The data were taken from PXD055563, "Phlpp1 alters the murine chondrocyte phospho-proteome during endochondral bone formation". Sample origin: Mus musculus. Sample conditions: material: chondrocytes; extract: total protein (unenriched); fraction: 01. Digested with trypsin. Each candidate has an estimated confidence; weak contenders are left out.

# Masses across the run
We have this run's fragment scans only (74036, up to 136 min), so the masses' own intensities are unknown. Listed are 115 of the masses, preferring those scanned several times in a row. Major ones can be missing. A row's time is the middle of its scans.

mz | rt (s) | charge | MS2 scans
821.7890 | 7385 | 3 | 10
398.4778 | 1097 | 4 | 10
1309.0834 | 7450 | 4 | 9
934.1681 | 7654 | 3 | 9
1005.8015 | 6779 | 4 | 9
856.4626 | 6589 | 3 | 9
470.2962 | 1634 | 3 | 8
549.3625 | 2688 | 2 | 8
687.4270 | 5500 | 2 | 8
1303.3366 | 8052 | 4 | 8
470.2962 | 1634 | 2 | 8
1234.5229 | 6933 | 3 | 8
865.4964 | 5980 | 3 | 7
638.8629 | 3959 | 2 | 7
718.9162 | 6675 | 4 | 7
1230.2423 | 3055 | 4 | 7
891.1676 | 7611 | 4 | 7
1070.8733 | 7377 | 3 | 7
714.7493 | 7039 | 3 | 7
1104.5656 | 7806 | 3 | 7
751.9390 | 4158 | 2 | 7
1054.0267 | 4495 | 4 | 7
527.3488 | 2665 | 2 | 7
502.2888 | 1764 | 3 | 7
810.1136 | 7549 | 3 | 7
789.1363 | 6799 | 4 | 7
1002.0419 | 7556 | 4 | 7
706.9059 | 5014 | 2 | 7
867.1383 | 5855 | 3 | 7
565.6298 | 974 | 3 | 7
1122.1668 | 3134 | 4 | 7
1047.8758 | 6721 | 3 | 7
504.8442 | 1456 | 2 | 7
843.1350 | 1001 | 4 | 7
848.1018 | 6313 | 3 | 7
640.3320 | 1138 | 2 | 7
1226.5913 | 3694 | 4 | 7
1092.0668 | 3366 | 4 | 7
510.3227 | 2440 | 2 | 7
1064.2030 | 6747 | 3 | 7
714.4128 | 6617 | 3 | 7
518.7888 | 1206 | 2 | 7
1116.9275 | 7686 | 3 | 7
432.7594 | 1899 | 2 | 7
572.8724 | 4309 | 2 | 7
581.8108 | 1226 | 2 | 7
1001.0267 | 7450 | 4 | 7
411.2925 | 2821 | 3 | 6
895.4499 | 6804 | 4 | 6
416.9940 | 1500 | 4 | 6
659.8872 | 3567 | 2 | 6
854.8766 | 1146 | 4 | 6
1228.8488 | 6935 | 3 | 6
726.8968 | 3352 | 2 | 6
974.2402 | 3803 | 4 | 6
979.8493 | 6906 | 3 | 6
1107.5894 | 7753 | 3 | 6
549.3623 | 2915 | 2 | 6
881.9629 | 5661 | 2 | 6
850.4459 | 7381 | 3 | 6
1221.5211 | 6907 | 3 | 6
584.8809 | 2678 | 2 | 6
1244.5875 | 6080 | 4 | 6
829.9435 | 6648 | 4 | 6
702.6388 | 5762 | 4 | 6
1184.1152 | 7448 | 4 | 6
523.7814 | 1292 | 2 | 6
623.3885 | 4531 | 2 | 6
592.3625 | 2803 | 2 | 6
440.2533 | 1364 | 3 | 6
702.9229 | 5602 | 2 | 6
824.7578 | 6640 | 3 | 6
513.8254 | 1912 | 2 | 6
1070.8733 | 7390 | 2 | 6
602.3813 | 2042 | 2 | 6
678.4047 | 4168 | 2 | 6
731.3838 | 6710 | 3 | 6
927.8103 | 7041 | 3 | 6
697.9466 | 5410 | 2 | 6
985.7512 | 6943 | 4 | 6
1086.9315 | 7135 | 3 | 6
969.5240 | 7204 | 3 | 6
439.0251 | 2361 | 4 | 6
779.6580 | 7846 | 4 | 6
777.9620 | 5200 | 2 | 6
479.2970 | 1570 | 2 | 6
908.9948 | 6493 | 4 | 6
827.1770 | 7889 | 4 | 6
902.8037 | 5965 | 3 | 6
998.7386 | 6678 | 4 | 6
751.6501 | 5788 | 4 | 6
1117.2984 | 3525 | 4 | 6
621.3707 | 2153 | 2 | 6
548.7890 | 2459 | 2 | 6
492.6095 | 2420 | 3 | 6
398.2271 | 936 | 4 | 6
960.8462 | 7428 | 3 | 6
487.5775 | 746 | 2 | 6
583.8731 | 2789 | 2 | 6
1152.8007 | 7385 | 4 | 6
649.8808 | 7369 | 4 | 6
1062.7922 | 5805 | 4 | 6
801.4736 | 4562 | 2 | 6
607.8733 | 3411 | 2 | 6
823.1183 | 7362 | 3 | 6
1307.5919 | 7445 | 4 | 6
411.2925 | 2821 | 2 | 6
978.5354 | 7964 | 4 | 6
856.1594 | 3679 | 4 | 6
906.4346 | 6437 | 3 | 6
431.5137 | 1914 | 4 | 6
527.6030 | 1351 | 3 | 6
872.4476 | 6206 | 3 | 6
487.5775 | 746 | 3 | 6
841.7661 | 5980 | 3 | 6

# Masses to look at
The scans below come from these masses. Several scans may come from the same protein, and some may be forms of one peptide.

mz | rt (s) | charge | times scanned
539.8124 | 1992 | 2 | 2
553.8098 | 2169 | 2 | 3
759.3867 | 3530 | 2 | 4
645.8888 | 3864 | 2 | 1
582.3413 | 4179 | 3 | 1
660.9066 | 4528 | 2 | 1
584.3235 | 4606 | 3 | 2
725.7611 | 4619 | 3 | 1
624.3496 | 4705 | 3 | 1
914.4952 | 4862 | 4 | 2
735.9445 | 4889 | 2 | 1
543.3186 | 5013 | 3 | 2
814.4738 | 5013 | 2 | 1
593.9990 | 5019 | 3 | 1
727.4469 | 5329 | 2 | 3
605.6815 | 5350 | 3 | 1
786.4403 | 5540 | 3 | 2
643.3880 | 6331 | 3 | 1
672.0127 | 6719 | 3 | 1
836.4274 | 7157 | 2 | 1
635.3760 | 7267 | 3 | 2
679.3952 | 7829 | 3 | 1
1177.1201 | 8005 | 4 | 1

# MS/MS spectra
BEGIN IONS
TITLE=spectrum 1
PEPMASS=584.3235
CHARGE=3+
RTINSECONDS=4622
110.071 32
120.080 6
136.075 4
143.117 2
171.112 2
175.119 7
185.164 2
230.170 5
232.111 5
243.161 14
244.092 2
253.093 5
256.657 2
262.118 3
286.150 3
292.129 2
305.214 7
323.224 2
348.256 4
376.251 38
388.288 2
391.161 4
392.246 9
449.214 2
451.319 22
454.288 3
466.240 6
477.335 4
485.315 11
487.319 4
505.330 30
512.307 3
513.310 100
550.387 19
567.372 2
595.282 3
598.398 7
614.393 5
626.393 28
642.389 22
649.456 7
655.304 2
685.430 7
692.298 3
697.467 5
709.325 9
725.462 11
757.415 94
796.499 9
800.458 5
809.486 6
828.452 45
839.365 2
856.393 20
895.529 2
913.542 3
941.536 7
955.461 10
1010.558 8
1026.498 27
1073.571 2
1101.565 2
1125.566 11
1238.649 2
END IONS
Sequence: [+304.2071]-AHLVAVFNEYQR
P(correct): 99%
Source protein: Annexin A11 (Anxa11, P97384)
Peak assignments: 110.07: immonium H, 120.08: immonium F, 136.08: immonium Y, 143.12: internal VA-CO, 171.11: internal VA, 175.12: y1, 244.09: internal NE, 262.12: internal FN, 286.15: y2-NH3, 292.13: internal YQ, 305.21: cleaved tag, 348.26: a1, 376.25: b1, 391.16: internal FNE, 449.21: y3-NH3, 466.24: y3, 485.32: a2, 513.31: b2, 595.28: y4, 598.40: a3, 626.39: b3, 692.30: y5-NH3, 697.47: a4, 709.33: y5, 725.46: b4, 796.50: b5, 839.37: y6-NH3, 856.39: y6, 955.46: y7, 1026.50: y8, 1125.57: y9, 1238.65: y10
Another precursor seems to contribute: [+304.2071]-SLHDALC[+57.0215]VVK[+304.2071], charge 3, m/z 584.01; its peaks: 451.32: y1, 505.33: b2, 550.39: y2, 642.39: b3, 649.46: y3, 757.42: b4, 809.49: y4, 828.45: b5, 941.54: b6, 1101.57: b7

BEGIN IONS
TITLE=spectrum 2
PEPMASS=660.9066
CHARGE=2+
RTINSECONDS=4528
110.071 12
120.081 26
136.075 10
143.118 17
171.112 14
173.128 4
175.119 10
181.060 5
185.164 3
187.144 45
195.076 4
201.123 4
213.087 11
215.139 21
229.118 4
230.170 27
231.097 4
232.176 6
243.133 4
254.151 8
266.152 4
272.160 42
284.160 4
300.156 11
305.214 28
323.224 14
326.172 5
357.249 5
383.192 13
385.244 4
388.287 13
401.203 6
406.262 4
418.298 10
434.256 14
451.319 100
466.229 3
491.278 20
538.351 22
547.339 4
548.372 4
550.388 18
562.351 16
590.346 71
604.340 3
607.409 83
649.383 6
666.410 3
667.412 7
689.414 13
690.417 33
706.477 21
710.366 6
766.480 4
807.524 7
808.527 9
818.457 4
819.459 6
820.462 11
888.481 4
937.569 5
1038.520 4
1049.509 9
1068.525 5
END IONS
Sequence: TIGLETVGVK[+304.2071]
P(correct): 99%
Source protein: Thioredoxin reductase 1, cytoplasmic (Txnrd1, Q9JMH6)
Peak assignments: 187.14: a2, 215.14: b2, 254.15: b3-H2O, 272.16: b3, 300.16: internal GLE, 305.21: cleaved tag, 357.25: a4, 385.24: b4, 401.20: internal GLET, 451.32: y1, 550.39: y2, 607.41: y3, 706.48: y4, 807.52: y5

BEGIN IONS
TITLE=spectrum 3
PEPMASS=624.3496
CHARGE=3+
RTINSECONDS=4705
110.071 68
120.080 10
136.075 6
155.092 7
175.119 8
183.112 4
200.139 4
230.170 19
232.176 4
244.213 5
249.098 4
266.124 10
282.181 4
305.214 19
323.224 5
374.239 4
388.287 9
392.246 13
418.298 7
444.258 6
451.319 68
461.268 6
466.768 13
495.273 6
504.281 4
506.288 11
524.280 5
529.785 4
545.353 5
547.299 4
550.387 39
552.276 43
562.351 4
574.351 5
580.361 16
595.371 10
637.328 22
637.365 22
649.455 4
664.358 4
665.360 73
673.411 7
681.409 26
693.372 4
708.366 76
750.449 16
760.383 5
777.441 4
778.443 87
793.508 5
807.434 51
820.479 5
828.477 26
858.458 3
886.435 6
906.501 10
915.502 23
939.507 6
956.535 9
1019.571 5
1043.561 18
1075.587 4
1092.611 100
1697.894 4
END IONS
Sequence: [+304.2071]-SC[+57.0215]LLHQFTEK[+304.2071]
P(correct): 99%
Source protein: Ras-related protein Rab-14 (Rab14, Q91V41)
Peak assignments: 110.07: immonium H, 120.08: immonium F, 266.12: internal HQ, 305.21: cleaved tag, 392.25: b1, 451.32: y1, 524.28: a2, 547.30: y6++, 552.28: b2, 562.35: y2-H2O, 580.36: y2, 637.37: a3, 665.36: b3, 681.41: y3, 750.45: a4, 778.44: b4, 828.48: y4, 915.50: b5, 939.51: y5-NH3, 956.54: y5, 1043.56: b6, 1075.59: y6-H2O

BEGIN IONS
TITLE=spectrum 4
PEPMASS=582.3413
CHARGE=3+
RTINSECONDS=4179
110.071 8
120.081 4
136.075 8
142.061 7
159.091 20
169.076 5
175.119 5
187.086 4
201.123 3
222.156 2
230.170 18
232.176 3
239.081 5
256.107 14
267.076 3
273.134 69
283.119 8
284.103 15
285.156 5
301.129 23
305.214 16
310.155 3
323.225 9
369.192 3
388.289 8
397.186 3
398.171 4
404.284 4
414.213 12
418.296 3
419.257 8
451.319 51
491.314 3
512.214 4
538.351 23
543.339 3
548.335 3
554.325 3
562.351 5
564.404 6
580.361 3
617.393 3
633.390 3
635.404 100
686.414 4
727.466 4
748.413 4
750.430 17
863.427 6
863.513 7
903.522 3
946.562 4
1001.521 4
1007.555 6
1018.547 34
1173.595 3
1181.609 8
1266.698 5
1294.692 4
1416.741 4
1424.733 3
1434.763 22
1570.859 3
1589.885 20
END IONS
Sequence: [+304.2071]-RLEAEDYLK[+304.2071]
P(correct): 95%
Source protein: Phosphoinositide 3-kinase regulatory subunit 4 (Pik3r4, Q8VD65)
Peak assignments: 136.08: immonium Y, 305.21: cleaved tag, 451.32: y1, 564.40: y2, 686.41: b3-NH3, 727.47: y3, 903.52: b5, 1001.52: b6-NH3, 1018.55: b6, 1181.61: b7, 1266.70: y8-H2O, 1294.69: b8

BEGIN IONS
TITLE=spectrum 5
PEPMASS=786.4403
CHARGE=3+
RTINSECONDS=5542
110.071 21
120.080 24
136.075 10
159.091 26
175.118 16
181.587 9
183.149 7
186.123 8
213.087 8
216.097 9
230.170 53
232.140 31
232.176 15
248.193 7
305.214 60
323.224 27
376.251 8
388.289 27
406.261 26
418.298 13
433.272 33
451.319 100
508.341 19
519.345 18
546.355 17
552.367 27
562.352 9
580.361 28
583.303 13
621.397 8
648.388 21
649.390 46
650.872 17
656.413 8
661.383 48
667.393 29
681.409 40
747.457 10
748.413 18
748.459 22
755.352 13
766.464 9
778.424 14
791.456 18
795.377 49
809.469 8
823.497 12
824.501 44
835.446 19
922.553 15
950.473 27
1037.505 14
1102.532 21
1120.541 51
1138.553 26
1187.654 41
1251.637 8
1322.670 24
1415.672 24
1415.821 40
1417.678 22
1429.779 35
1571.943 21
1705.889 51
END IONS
Sequence: [+304.2071]-QLDSSN[+0.9840]STIAILQTEK[+304.2071]
P(correct): 99%
Source protein: General vesicular transport factor p115 (Uso1, Q9Z1Z0)
Peak assignments: 305.21: cleaved tag, 433.27: b1, 451.32: y1, 546.36: b2, 562.35: y2-H2O, 580.36: y2, 661.38: b3, 681.41: y3, 748.41: b4, 791.46: y4-H2O, 809.47: y4, 835.45: b5, 922.55: y5, 950.47: b6, 1037.51: b7, 1120.54: b8-H2O, 1138.55: b8, 1251.64: b9, 1322.67: b10

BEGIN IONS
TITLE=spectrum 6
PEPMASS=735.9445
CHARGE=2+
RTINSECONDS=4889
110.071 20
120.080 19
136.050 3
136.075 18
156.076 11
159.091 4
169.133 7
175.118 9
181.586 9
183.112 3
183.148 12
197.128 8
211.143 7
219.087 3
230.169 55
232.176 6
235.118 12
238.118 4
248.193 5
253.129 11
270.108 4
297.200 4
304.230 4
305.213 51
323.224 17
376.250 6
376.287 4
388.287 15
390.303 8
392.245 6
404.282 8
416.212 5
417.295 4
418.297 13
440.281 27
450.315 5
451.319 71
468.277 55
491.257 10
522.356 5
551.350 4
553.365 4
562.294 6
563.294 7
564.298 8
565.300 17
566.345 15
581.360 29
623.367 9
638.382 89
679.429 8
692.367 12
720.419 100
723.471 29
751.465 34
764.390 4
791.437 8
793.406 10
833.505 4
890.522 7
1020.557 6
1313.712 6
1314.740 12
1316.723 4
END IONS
Sequence: [+304.2071]-YLGIPGDK[+304.2071]
P(correct): 99%
Source protein: Thioredoxin reductase 1, cytoplasmic (Txnrd1, Q9JMH6)
Peak assignments: 136.08: immonium Y, 183.15: internal IP-CO, 211.14: internal IP, 270.11: internal PGD, 305.21: cleaved tag, 440.28: a1, 451.32: y1, 468.28: b1, 553.37: a2, 566.35: y2, 581.36: b2, 623.37: y3, 638.38: b3, 720.42: y4, 723.47: a4, 751.47: b4, 833.51: y5, 890.52: y6, 1020.56: b7

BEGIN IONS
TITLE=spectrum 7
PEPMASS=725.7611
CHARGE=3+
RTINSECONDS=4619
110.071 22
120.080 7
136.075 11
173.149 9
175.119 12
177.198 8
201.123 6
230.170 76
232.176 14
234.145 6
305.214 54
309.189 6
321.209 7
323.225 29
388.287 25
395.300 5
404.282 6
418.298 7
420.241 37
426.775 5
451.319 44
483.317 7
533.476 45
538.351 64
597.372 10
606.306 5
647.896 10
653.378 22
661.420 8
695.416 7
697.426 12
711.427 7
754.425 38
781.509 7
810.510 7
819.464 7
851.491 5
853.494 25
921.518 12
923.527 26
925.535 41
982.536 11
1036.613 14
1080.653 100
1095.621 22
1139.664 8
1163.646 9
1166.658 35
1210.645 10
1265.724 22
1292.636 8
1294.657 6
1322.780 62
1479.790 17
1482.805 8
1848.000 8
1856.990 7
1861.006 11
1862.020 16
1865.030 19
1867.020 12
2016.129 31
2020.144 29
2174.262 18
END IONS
Sequence: [+304.2071]-DK[+304.2071]LDLEVTDSK[+304.2071]
P(correct): 99%
Source protein: General vesicular transport factor p115 (Uso1, Q9Z1Z0)
Peak assignments: 305.21: cleaved tag, 420.24: b1, 426.78: b2++, 451.32: y1, 483.32: b3++, 538.35: y2, 597.37: b5++, 653.38: y3, 661.42: internal K[+304.2071]LD, 711.43: b7++, 754.43: y4, 819.46: b9++, 853.49: y5, 982.54: y6, 1080.65: b4, 1095.62: y7, 1210.65: y8, 1322.78: b6

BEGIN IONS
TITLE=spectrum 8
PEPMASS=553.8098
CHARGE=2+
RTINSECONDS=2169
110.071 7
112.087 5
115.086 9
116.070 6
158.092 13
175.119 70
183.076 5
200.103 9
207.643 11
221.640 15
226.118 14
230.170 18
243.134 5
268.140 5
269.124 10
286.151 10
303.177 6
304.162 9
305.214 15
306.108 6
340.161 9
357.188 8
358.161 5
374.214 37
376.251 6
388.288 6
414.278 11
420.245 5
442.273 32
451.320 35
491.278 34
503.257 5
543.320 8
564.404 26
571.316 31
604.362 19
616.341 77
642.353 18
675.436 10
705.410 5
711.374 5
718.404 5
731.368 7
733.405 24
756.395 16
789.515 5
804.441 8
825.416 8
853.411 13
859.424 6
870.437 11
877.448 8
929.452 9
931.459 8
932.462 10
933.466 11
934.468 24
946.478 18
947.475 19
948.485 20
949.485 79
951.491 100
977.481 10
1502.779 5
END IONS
Sequence: [+304.2071]-ADLEAQR
P(correct): 99%
Source protein: Ras-related protein Rab-14 (Rab14, Q91V41)
Peak assignments: 112.09: immonium R-NH3, 158.09: y1-NH3, 175.12: y1, 286.15: y2-NH3, 303.18: y2, 305.21: cleaved tag, 357.19: y3-NH3, 358.16: internal DLE, 374.21: y3, 376.25: b1, 491.28: b2, 503.26: y4, 604.36: b3, 616.34: y5, 705.41: a4, 731.37: y6, 733.41: b4, 804.44: b5

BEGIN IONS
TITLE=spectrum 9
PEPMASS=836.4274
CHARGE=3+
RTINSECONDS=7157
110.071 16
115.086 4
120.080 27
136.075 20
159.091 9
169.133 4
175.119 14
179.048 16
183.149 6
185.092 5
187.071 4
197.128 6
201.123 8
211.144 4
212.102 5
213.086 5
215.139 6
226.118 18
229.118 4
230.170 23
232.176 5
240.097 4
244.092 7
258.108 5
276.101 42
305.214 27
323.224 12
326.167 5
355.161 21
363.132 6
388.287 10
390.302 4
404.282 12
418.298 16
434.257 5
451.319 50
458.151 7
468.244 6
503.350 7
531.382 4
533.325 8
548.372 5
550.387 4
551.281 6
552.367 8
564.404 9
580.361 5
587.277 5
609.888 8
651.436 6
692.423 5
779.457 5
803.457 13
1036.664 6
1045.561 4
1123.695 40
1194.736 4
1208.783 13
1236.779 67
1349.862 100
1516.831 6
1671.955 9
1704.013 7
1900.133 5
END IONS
Sequence: no peptide assigned

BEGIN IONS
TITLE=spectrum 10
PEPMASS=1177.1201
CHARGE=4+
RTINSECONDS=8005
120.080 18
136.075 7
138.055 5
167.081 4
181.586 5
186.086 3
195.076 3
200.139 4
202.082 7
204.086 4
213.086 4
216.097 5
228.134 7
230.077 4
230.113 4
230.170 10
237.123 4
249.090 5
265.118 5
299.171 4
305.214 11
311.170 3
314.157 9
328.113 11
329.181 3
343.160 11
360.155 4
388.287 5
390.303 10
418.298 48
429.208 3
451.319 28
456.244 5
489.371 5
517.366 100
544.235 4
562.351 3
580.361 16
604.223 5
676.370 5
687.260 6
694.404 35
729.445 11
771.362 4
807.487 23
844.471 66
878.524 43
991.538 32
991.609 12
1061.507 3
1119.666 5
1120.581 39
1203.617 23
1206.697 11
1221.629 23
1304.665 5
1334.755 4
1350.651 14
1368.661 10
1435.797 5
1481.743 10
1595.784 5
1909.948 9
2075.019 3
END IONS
Sequence: [+304.2071]-IVPDDFETM[+15.9949]LNSNINDLLMVTYLANLTQSQIALNEK[+304.2071]
P(correct): 99%
Source protein: Eukaryotic translation initiation factor 3 subunit F (Eif3f, Q9DCH4)
Peak assignments: 120.08: immonium F, 136.08: immonium Y, 186.09: internal AN, 200.14: internal LN-CO, 202.08: internal NS, 213.09: internal PD, 216.10: internal QS, 228.13: internal LN, 230.08: internal ND, 230.11: internal TQ, 237.12: internal TY-CO, 249.09: internal TM[+15.9949], 265.12: internal TY, 299.17: internal LAN, 305.21: cleaved tag, 311.17: internal NLT-H2O, 328.11: internal PDD, 329.18: internal NLT, 343.16: internal IND, 390.30: a1, 418.30: b1, 429.21: internal LNSN, 451.32: y1, 456.24: internal INDL, 489.37: a2, 517.37: b2, 562.35: y2-H2O, 580.36: y2, 604.22: internal PDDFE, 694.40: y3, 729.45: b4, 807.49: y4, 844.47: b5, 878.52: y5, 991.54: b6, 991.61: y6, 1119.67: y7, 1120.58: b7, 1203.62: b8-H2O, 1206.70: y8, 1221.63: b8, 1304.67: b9-CH4SO, 1334.76: y9, 1350.65: b9-H2O, 1368.66: b9, 1435.80: y10, 1481.74: b10, 1595.78: b11, 1909.95: b14, 2075.02: b16-CH4SO

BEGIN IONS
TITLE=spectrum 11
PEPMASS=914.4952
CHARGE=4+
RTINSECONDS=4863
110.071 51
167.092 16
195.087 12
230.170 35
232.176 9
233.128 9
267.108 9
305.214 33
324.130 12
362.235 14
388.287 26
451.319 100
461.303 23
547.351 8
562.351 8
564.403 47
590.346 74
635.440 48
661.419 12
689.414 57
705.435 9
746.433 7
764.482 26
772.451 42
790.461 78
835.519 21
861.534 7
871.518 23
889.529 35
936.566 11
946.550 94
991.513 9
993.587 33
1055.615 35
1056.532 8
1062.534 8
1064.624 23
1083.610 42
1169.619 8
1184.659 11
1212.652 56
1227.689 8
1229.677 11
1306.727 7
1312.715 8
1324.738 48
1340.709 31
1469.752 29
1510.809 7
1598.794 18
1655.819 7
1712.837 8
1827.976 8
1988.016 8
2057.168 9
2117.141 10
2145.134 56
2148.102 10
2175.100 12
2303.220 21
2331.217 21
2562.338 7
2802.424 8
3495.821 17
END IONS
Sequence: [+304.2071]-GVEVTVGHEQEEGGK[+304.2071]WPYAGTAEAIK[+304.2071]
P(correct): 99%
Source protein: Glutamine amidotransferase-like class 1 domain-containing protein 3, mitochondrial (Gatd3, Q9D172)
Peak assignments: 110.07: immonium H, 167.09: internal GH-CO, 195.09: internal GH, 267.11: internal HE, 305.21: cleaved tag, 324.13: internal GHE, 362.24: b1, 451.32: y1, 461.30: b2, 547.35: internal GGK[+304.2071], 562.35: a3, 564.40: y2, 590.35: b3, 635.44: y3, 661.42: a4, 689.41: b4, 764.48: y4, 772.45: b5-H2O, 790.46: b5, 835.52: y5, 861.53: a6, 871.52: b6-H2O, 889.53: b6, 936.57: y6, 946.55: b7, 993.59: y7, 1055.62: a8, 1064.62: y8, 1083.61: b8, 1184.66: a9, 1212.65: b9, 1227.69: y9, 1306.73: y10-H2O, 1312.72: a10, 1324.74: y10, 1340.71: b10, 1469.75: b11, 1510.81: y11, 1598.79: b12, 1655.82: b13, 1712.84: b14, 1827.98: precursor++, 2057.17: y14, 2117.14: a15, 2145.13: b15, 2303.22: a16, 2331.22: b16, 2802.42: b21-H2O

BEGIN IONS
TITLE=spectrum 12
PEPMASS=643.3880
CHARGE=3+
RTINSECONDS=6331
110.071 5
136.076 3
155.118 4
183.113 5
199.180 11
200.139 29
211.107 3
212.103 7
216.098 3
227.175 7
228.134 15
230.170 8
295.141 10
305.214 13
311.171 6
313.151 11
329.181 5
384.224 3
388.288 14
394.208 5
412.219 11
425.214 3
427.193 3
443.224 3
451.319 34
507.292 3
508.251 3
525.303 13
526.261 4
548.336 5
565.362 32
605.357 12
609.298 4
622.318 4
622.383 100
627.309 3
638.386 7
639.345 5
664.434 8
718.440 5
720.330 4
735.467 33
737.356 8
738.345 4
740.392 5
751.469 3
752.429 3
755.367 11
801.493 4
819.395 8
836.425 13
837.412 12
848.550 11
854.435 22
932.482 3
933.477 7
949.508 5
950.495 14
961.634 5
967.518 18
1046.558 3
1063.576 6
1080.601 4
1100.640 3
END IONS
Sequence: NLTNPNTVIILIGNK[+304.2071]
P(correct): 99%
Source protein: Ras-related protein Rab-14 (Rab14, Q91V41)
Peak assignments: 199.18: internal II-CO, 200.14: a2, 211.11: b2-NH3, 212.10: internal NP, 216.10: internal TN, 227.18: internal II, 228.13: b2, 295.14: internal TNP-H2O, 305.21: cleaved tag, 311.17: b3-H2O, 313.15: internal TNP, 329.18: b3, 412.22: internal PNTV, 425.21: b4-H2O, 427.19: internal TNPN, 443.22: b4, 451.32: y1, 525.30: internal PNTVI, 548.34: y2-NH3, 565.36: y2, 605.36: y3-NH3, 622.38: y3, 638.39: internal PNTVII, 718.44: y4-NH3, 735.47: y4, 737.36: b7-H2O, 738.35: b7-NH3, 755.37: b7, 836.43: b8-H2O, 837.41: b8-NH3, 848.55: y5, 854.44: b8, 949.51: b9-H2O, 950.50: b9-NH3, 961.63: y6, 967.52: b9, 1063.58: b10-NH3, 1080.60: b10

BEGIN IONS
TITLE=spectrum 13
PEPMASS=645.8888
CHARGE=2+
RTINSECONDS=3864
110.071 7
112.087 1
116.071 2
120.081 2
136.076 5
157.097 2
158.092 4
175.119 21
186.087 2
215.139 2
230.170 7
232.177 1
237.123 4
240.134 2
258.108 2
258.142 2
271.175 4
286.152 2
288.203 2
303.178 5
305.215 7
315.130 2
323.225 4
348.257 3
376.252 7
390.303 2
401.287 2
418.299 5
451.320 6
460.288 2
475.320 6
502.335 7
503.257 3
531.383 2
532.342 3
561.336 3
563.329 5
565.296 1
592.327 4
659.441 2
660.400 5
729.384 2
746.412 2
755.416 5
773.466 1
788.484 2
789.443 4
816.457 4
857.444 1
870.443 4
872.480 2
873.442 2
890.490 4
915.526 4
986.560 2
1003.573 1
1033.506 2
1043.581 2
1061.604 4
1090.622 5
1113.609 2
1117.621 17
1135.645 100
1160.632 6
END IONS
Sequence: [+304.2071]-AVGQETLLR
P(correct): 99%
Source protein: ATPase WRNIP1 (Wrnip1, Q91XU0)
Peak assignments: 112.09: immonium R-NH3, 158.09: y1-NH3, 175.12: y1, 271.18: y2-NH3, 288.20: y2, 305.22: cleaved tag, 315.13: internal GQE, 348.26: a1, 376.25: b1, 401.29: y3, 475.32: b2, 502.34: y4, 532.34: b3, 660.40: b4, 789.44: b5, 816.46: y7, 872.48: b6-H2O, 890.49: b6, 915.53: y8, 1003.57: b7

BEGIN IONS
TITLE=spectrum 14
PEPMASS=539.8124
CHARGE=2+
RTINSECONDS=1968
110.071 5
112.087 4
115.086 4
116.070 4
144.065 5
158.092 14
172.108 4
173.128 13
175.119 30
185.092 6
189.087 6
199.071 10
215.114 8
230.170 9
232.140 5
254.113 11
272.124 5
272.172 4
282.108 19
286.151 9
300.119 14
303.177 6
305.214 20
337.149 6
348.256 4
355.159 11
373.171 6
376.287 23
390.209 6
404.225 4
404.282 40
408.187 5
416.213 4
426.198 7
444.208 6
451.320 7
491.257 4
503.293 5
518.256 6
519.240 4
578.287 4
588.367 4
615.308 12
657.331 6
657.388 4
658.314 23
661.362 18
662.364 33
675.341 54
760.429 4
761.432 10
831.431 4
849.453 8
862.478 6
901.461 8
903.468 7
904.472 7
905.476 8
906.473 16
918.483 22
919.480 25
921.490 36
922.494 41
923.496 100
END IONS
Sequence: [+304.2071]-VPSSTAGR
P(correct): 99%
Source protein: Insulin-like growth factor 2 mRNA-binding protein 2 (Igf2bp2, Q5SF07)
Peak assignments: 112.09: immonium R-NH3, 158.09: y1-NH3, 175.12: y1, 215.11: y2-NH3, 232.14: y2, 254.11: internal PSS-H2O, 272.12: internal PSS, 286.15: y3-NH3, 303.18: y3, 305.21: cleaved tag, 373.17: internal PSST, 376.29: a1, 404.23: y4, 404.28: b1, 444.21: internal PSSTA, 491.26: y5, 578.29: y6, 588.37: b3, 657.33: y7-H2O, 657.39: b4-H2O, 658.31: y7-NH3, 675.34: y7

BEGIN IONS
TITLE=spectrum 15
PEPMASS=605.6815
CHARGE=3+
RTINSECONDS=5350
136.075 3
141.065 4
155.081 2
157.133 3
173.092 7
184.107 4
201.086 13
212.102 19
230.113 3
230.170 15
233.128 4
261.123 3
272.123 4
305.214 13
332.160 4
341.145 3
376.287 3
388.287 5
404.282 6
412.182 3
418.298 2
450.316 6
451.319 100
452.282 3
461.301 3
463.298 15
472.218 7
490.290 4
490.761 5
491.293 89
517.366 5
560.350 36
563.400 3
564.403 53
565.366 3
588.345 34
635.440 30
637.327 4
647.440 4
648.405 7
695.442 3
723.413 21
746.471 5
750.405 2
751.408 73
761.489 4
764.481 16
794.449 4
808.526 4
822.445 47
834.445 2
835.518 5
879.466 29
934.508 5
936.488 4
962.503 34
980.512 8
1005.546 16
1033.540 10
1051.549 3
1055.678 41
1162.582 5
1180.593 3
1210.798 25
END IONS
Against scan 11, the neutral mass is about 1839.93 Da lighter. Shared peaks include that scan's y1, y2, y3, y4 and y5. Moved by the same mass: that scan's b16 to 491.29 (b1 here).
Sequence: [+304.2071]-WPYAGTAEAIK[+304.2071]
P(correct): 99%
Source protein: Glutamine amidotransferase-like class 1 domain-containing protein 3, mitochondrial (Gatd3, Q9D172)
Peak assignments: 136.08: immonium Y, 155.08: internal TA-H2O, 173.09: internal TA, 201.09: internal AE, 212.10: internal AGT-H2O, 230.11: internal AGT, 233.13: internal PY-CO, 261.12: internal PY, 272.12: internal AEA, 305.21: cleaved tag, 332.16: internal PYA, 451.32: y1, 463.30: a1, 491.29: b1, 560.35: a2, 564.40: y2, 588.35: b2, 635.44: y3, 723.41: a3, 746.47: y4-H2O, 751.41: b3, 764.48: y4, 794.45: a4, 822.45: b4, 835.52: y5, 879.47: b5, 962.50: b6-H2O, 980.51: b6, 1033.54: b7-H2O, 1051.55: b7, 1162.58: b8-H2O, 1180.59: b8

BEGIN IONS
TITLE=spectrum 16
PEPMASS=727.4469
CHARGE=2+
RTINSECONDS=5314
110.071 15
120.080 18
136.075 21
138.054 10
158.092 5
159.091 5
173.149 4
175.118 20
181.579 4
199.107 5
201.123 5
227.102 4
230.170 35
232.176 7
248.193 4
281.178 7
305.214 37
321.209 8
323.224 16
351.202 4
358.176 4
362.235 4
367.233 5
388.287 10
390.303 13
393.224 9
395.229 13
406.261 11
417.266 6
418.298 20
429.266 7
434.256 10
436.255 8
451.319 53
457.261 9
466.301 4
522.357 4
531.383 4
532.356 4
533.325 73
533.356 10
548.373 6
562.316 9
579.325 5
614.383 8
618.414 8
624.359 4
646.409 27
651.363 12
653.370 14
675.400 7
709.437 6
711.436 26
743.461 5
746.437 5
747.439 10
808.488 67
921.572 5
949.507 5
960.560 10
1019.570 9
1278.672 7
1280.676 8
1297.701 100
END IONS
Sequence: [+304.2071]-LDLPPYK[+304.2071]
P(correct): 90%
Source protein: E3 ubiquitin-protein ligase Itchy (Itch, Q8C863) (or a close relative)
Peak assignments: 136.08: immonium Y, 305.21: cleaved tag, 358.18: internal PPY, 390.30: a1, 418.30: b1, 451.32: y1, 533.33: b2, 614.38: y2, 618.41: a3, 646.41: b3, 711.44: y3, 743.46: b4, 808.49: y4, 921.57: y5, 1019.57: y6-NH3

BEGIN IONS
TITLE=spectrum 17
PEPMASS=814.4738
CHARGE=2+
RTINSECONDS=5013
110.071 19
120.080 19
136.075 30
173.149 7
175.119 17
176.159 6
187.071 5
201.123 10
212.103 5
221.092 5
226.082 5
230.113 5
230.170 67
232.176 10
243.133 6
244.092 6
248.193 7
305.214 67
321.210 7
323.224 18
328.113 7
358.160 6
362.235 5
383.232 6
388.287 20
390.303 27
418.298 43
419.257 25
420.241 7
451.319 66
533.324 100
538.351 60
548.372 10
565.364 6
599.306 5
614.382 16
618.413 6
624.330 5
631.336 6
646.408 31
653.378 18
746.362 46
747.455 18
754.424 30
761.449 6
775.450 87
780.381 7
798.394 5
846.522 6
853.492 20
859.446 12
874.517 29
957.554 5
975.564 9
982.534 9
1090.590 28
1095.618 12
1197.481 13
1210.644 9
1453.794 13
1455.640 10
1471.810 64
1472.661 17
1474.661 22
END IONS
Compared with scan 7, the neutral mass is about 547.33 Da lighter. Recurring here: scan 7's y1, y2, y3, y4, y5, y6, y7 and y8. Moved by the same mass: scan 7's b4 to 533.32 (b2 here), b6 to 775.45 (b4 here).
Sequence: [+304.2071]-LDLEVTDSK[+304.2071]
P(correct): 99%
Source protein: General vesicular transport factor p115 (Uso1, Q9Z1Z0)
Peak assignments: 201.12: internal VT, 243.13: internal LE, 305.21: cleaved tag, 358.16: internal DLE, 390.30: a1, 418.30: b1, 451.32: y1, 533.32: b2, 538.35: y2, 618.41: a3, 646.41: b3, 653.38: y3, 747.46: a4, 754.42: y4, 775.45: b4, 846.52: a5, 853.49: y5, 874.52: b5, 957.55: b6-H2O, 975.56: b6, 982.53: y6, 1090.59: b7, 1095.62: y7, 1210.64: y8

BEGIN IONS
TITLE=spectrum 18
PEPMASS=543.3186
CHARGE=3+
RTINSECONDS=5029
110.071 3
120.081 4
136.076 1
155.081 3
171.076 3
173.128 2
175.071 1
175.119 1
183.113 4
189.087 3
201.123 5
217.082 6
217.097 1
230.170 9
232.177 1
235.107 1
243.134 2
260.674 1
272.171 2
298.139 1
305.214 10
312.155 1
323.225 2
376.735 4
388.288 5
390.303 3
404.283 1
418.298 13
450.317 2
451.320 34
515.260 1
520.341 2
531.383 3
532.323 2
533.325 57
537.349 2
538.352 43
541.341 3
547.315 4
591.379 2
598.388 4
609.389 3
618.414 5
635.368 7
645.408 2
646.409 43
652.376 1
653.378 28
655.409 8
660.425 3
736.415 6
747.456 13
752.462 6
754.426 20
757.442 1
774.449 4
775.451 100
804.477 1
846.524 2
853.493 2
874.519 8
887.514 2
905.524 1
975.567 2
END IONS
The same neutral mass as scan 17, in a different charge state and at about the same time. Shared peaks include scan 17's b4, b5, b6, y1, y2, y3, y4 and y5.
Sequence: [+304.2071]-LDLEVTDSK[+304.2071]
P(correct): 99%
Source protein: General vesicular transport factor p115 (Uso1, Q9Z1Z0)
Peak assignments: 173.13: internal VT-CO, 183.11: internal VT-H2O, 189.09: internal TD-CO, 201.12: internal VT, 217.08: internal TD, 243.13: internal LE, 260.67: y2-H2O++, 305.21: cleaved tag, 390.30: a1, 418.30: b1, 451.32: y1, 520.34: y2-H2O, 533.33: b2, 538.35: y2, 618.41: a3, 635.37: y3-H2O, 646.41: b3, 653.38: y3, 736.42: y4-H2O, 747.46: a4, 754.43: y4, 757.44: b4-H2O, 775.45: b4, 846.52: a5, 853.49: y5, 874.52: b5, 975.57: b6

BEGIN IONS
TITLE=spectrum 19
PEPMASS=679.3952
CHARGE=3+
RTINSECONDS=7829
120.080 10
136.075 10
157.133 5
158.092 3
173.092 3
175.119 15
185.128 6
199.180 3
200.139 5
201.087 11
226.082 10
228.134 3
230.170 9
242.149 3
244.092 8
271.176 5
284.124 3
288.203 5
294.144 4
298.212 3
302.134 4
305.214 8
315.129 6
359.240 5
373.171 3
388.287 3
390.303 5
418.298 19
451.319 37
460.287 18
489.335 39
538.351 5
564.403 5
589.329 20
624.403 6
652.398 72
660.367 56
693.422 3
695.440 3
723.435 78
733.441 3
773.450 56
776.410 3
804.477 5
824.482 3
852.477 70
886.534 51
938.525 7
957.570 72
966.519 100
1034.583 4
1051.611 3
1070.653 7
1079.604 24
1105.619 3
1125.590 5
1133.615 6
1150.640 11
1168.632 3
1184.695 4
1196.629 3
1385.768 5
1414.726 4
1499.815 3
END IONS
Sequence: [+304.2071]-LAYAENIALLAETALR
P(correct): 99%
Source protein: Phosphoinositide 3-kinase regulatory subunit 4 (Pik3r4, Q8VD65)
Peak assignments: 136.08: immonium Y, 157.13: internal IA-CO, 158.09: y1-NH3, 173.09: internal TA, 175.12: y1, 185.13: internal IA, 200.14: internal NI-CO, 201.09: internal AE, 226.08: internal EN-H2O, 228.13: internal NI, 244.09: internal EN, 271.18: y2-NH3, 284.12: internal AET-H2O, 288.20: y2, 298.21: internal IAL, 302.13: internal AET, 305.21: cleaved tag, 315.13: internal AEN, 359.24: y3, 373.17: internal AETA, 390.30: a1, 418.30: b1, 460.29: y4, 489.34: b2, 589.33: y5, 624.40: a3, 652.40: b3, 660.37: y6, 695.44: a4, 723.44: b4, 773.45: y7, 824.48: a5, 852.48: b5, 886.53: y8, 938.53: a6, 957.57: y9, 966.52: b6, 1051.61: a7, 1070.65: y10, 1079.60: b7, 1133.62: b8-NH3, 1150.64: b8, 1184.70: y11

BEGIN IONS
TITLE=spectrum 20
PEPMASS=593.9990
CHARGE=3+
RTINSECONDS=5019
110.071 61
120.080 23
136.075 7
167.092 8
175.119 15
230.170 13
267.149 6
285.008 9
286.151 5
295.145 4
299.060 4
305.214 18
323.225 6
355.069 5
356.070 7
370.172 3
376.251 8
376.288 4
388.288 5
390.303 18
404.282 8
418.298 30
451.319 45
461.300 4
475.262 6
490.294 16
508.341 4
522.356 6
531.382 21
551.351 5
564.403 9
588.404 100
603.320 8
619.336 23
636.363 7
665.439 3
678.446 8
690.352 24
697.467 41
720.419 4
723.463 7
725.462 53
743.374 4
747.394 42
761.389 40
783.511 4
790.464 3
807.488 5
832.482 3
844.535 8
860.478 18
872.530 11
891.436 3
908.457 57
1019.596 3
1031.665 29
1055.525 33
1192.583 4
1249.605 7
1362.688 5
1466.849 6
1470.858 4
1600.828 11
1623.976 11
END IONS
Sequence: [+304.2071]-IIGHFFASQTAQR
P(correct): 99%
Source protein: Insulin-like growth factor 2 mRNA-binding protein 2 (Igf2bp2, Q5SF07)
Peak assignments: 110.07: immonium H, 120.08: immonium F, 175.12: y1, 267.15: internal FF-CO, 286.15: y2-NH3, 295.15: internal FF, 305.21: cleaved tag, 390.30: a1, 418.30: b1, 475.26: y4, 531.38: b2, 588.40: b3, 603.32: y5, 690.35: y6, 697.47: a4, 725.46: b4, 743.37: y7-H2O, 761.39: y7, 844.54: a5, 872.53: b5, 891.44: y8-NH3, 908.46: y8, 1019.60: b6, 1055.53: y9, 1192.58: y10, 1249.61: y11, 1362.69: y12

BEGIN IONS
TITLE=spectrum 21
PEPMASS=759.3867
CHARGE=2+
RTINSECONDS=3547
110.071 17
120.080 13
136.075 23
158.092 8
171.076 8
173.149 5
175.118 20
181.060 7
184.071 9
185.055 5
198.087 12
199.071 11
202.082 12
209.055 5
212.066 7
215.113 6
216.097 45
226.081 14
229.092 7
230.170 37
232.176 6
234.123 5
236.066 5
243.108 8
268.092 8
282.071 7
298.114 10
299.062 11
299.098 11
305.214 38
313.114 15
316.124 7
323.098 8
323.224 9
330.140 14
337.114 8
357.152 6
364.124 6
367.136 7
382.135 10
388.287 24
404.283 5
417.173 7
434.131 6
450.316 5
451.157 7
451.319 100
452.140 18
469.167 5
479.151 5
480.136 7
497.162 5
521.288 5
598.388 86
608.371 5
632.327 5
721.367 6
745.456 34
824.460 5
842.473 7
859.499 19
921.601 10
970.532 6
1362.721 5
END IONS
Sequence: TNNSNQNFFK[+304.2071]
P(correct): 99%
Source protein: General vesicular transport factor p115 (Uso1, Q9Z1Z0)
Peak assignments: 120.08: immonium F, 184.07: internal NS-H2O, 198.09: b2-H2O, 199.07: b2-NH3, 202.08: internal NS, 215.11: internal NQ-CO, 216.10: b2, 229.09: internal NN, 243.11: internal NQ, 298.11: internal NNS-H2O, 305.21: cleaved tag, 313.11: b3-NH3, 316.12: internal NNS, 330.14: b3, 357.15: internal NQN, 417.17: b4, 451.32: y1, 598.39: y2, 745.46: y3, 842.47: y4-NH3, 859.50: y4, 970.53: y5-NH3

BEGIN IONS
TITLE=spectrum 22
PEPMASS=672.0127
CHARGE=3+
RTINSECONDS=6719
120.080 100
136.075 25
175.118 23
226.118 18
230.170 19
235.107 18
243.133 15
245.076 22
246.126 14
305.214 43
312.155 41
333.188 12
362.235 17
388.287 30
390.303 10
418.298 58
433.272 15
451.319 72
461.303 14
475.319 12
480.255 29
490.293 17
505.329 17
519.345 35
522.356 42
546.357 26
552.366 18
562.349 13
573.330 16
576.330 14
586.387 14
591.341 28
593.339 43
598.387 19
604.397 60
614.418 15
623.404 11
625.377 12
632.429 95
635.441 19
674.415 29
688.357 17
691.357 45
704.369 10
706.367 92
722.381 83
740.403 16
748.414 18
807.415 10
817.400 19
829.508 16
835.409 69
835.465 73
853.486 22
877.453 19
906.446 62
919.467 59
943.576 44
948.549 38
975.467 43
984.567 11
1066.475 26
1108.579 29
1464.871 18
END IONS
Sequence: [+304.2071]-GAGTDEAC[+57.0215]LIEIFASR
P(correct): 99%
Source protein: Annexin A11 (Anxa11, P97384)
Peak assignments: 120.08: immonium F, 175.12: y1, 243.13: internal IE, 245.08: internal DE, 305.21: cleaved tag, 333.19: y3, 362.24: b1, 433.27: b2, 480.26: y4, 490.29: b3, 573.33: b4-H2O, 591.34: b4, 593.34: y5, 688.36: b5-H2O, 704.37: y6-H2O, 706.37: b5, 722.38: y6, 807.42: a6, 817.40: b6-H2O, 835.41: b6, 835.47: y7, 906.45: b7, 948.55: y8, 1066.48: b8, 1108.58: y9

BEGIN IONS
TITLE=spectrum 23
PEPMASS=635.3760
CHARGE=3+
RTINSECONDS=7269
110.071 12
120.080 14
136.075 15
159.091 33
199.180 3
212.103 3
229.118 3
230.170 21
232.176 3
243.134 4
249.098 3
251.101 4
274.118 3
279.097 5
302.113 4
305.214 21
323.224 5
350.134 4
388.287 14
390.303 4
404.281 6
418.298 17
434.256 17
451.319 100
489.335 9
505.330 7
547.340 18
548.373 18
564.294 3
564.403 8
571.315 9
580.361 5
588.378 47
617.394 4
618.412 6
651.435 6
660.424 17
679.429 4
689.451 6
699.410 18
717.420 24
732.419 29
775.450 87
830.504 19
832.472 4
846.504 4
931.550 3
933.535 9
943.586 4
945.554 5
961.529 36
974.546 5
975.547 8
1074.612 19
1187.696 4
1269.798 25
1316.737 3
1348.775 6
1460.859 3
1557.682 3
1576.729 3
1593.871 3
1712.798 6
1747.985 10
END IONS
Sequence: [+304.2071]-ELIDWLIEHK[+304.2071]
P(correct): 99%
Source protein: DEP domain-containing mTOR-interacting protein (Deptor, Q570Y9)
Peak assignments: 110.07: immonium H, 159.09: immonium W, 229.12: internal ID, 243.13: internal IE, 274.12: internal DW-CO, 302.11: internal DW, 305.21: cleaved tag, 434.26: b1, 451.32: y1, 547.34: b2, 588.38: y2, 660.42: b3, 699.41: y3-H2O, 717.42: y3, 775.45: b4, 830.50: y4, 933.54: a5, 943.59: y5, 961.53: b5, 1074.61: b6, 1187.70: b7, 1316.74: b8

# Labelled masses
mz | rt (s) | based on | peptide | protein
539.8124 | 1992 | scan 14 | [+304.2071]-VPSSTAGR | Igf2bp2
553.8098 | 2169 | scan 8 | [+304.2071]-ADLEAQR | Rab14
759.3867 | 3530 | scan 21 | TNNSNQNFFK[+304.2071] | Uso1
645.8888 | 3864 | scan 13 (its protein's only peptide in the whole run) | [+304.2071]-AVGQETLLR | Wrnip1 (rests on one peptide)
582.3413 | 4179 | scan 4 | [+304.2071]-RLEAEDYLK[+304.2071] | Pik3r4
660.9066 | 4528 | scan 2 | TIGLETVGVK[+304.2071] | Txnrd1
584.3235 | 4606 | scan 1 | [+304.2071]-AHLVAVFNEYQR | Anxa11
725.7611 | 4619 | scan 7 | [+304.2071]-DK[+304.2071]LDLEVTDSK[+304.2071] | Uso1
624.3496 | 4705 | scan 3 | [+304.2071]-SC[+57.0215]LLHQFTEK[+304.2071] | Rab14
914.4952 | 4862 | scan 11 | [+304.2071]-GVEVTVGHEQEEGGK[+304.2071]WPYAGTAEAIK[+304.2071] | Gatd3
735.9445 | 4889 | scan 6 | [+304.2071]-YLGIPGDK[+304.2071] | Txnrd1
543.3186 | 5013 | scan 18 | [+304.2071]-LDLEVTDSK[+304.2071] | Uso1
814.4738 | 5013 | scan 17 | [+304.2071]-LDLEVTDSK[+304.2071] | Uso1
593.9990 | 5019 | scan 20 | [+304.2071]-IIGHFFASQTAQR | Igf2bp2
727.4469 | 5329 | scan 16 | [+304.2071]-LDLPPYK[+304.2071] | Itch (or a close relative)
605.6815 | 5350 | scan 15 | [+304.2071]-WPYAGTAEAIK[+304.2071] | Gatd3
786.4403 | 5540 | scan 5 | [+304.2071]-QLDSSN[+0.9840]STIAILQTEK[+304.2071] | Uso1
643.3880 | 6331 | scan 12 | NLTNPNTVIILIGNK[+304.2071] | Rab14
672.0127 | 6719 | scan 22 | [+304.2071]-GAGTDEAC[+57.0215]LIEIFASR | Anxa11
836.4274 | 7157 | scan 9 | unknown | -
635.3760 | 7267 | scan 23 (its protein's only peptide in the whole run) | [+304.2071]-ELIDWLIEHK[+304.2071] | Deptor (rests on one peptide)
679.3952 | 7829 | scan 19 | [+304.2071]-LAYAENIALLAETALR | Pik3r4
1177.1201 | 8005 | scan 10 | [+304.2071]-IVPDDFETM[+15.9949]LNSNINDLLMVTYLANLTQSQIALNEK[+304.2071] | Eif3f

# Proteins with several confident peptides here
- Scans 1 and 22: 2 peptides of Annexin A11 (Anxa11, P97384). These scans cover residues 285-300 and 387-398 of its 503 residues.
- Scans 2 and 6: 2 peptides of Thioredoxin reductase 1, cytoplasmic (Txnrd1, Q9JMH6). These scans cover residues 281-288 and 413-422 of its 613 residues.
- Scans 3, 8 and 12: 3 peptides of Ras-related protein Rab-14 (Rab14, Q91V41). These scans cover residues 25-34 and 111-132 of its 215 residues.
- Scans 4 and 19: 2 peptides of Phosphoinositide 3-kinase regulatory subunit 4 (Pik3r4, Q8VD65). These scans cover residues 301-309 and 480-495 of its 1358 residues.
- Scans 5, 7, 17, 18 and 21: 4 peptides of General vesicular transport factor p115 (Uso1, Q9Z1Z0). These scans cover residues 242-251 and 877-903 of its 959 residues.
- Scans 11 and 15: 2 peptides of Glutamine amidotransferase-like class 1 domain-containing protein 3, mitochondrial (Gatd3, Q9D172). These scans cover residues 187-212 of its 266 residues.
- Scans 14 and 20: 2 peptides of Insulin-like growth factor 2 mRNA-binding protein 2 (Igf2bp2, Q5SF07). These scans cover residues 509-516 and 554-566 of its 592 residues.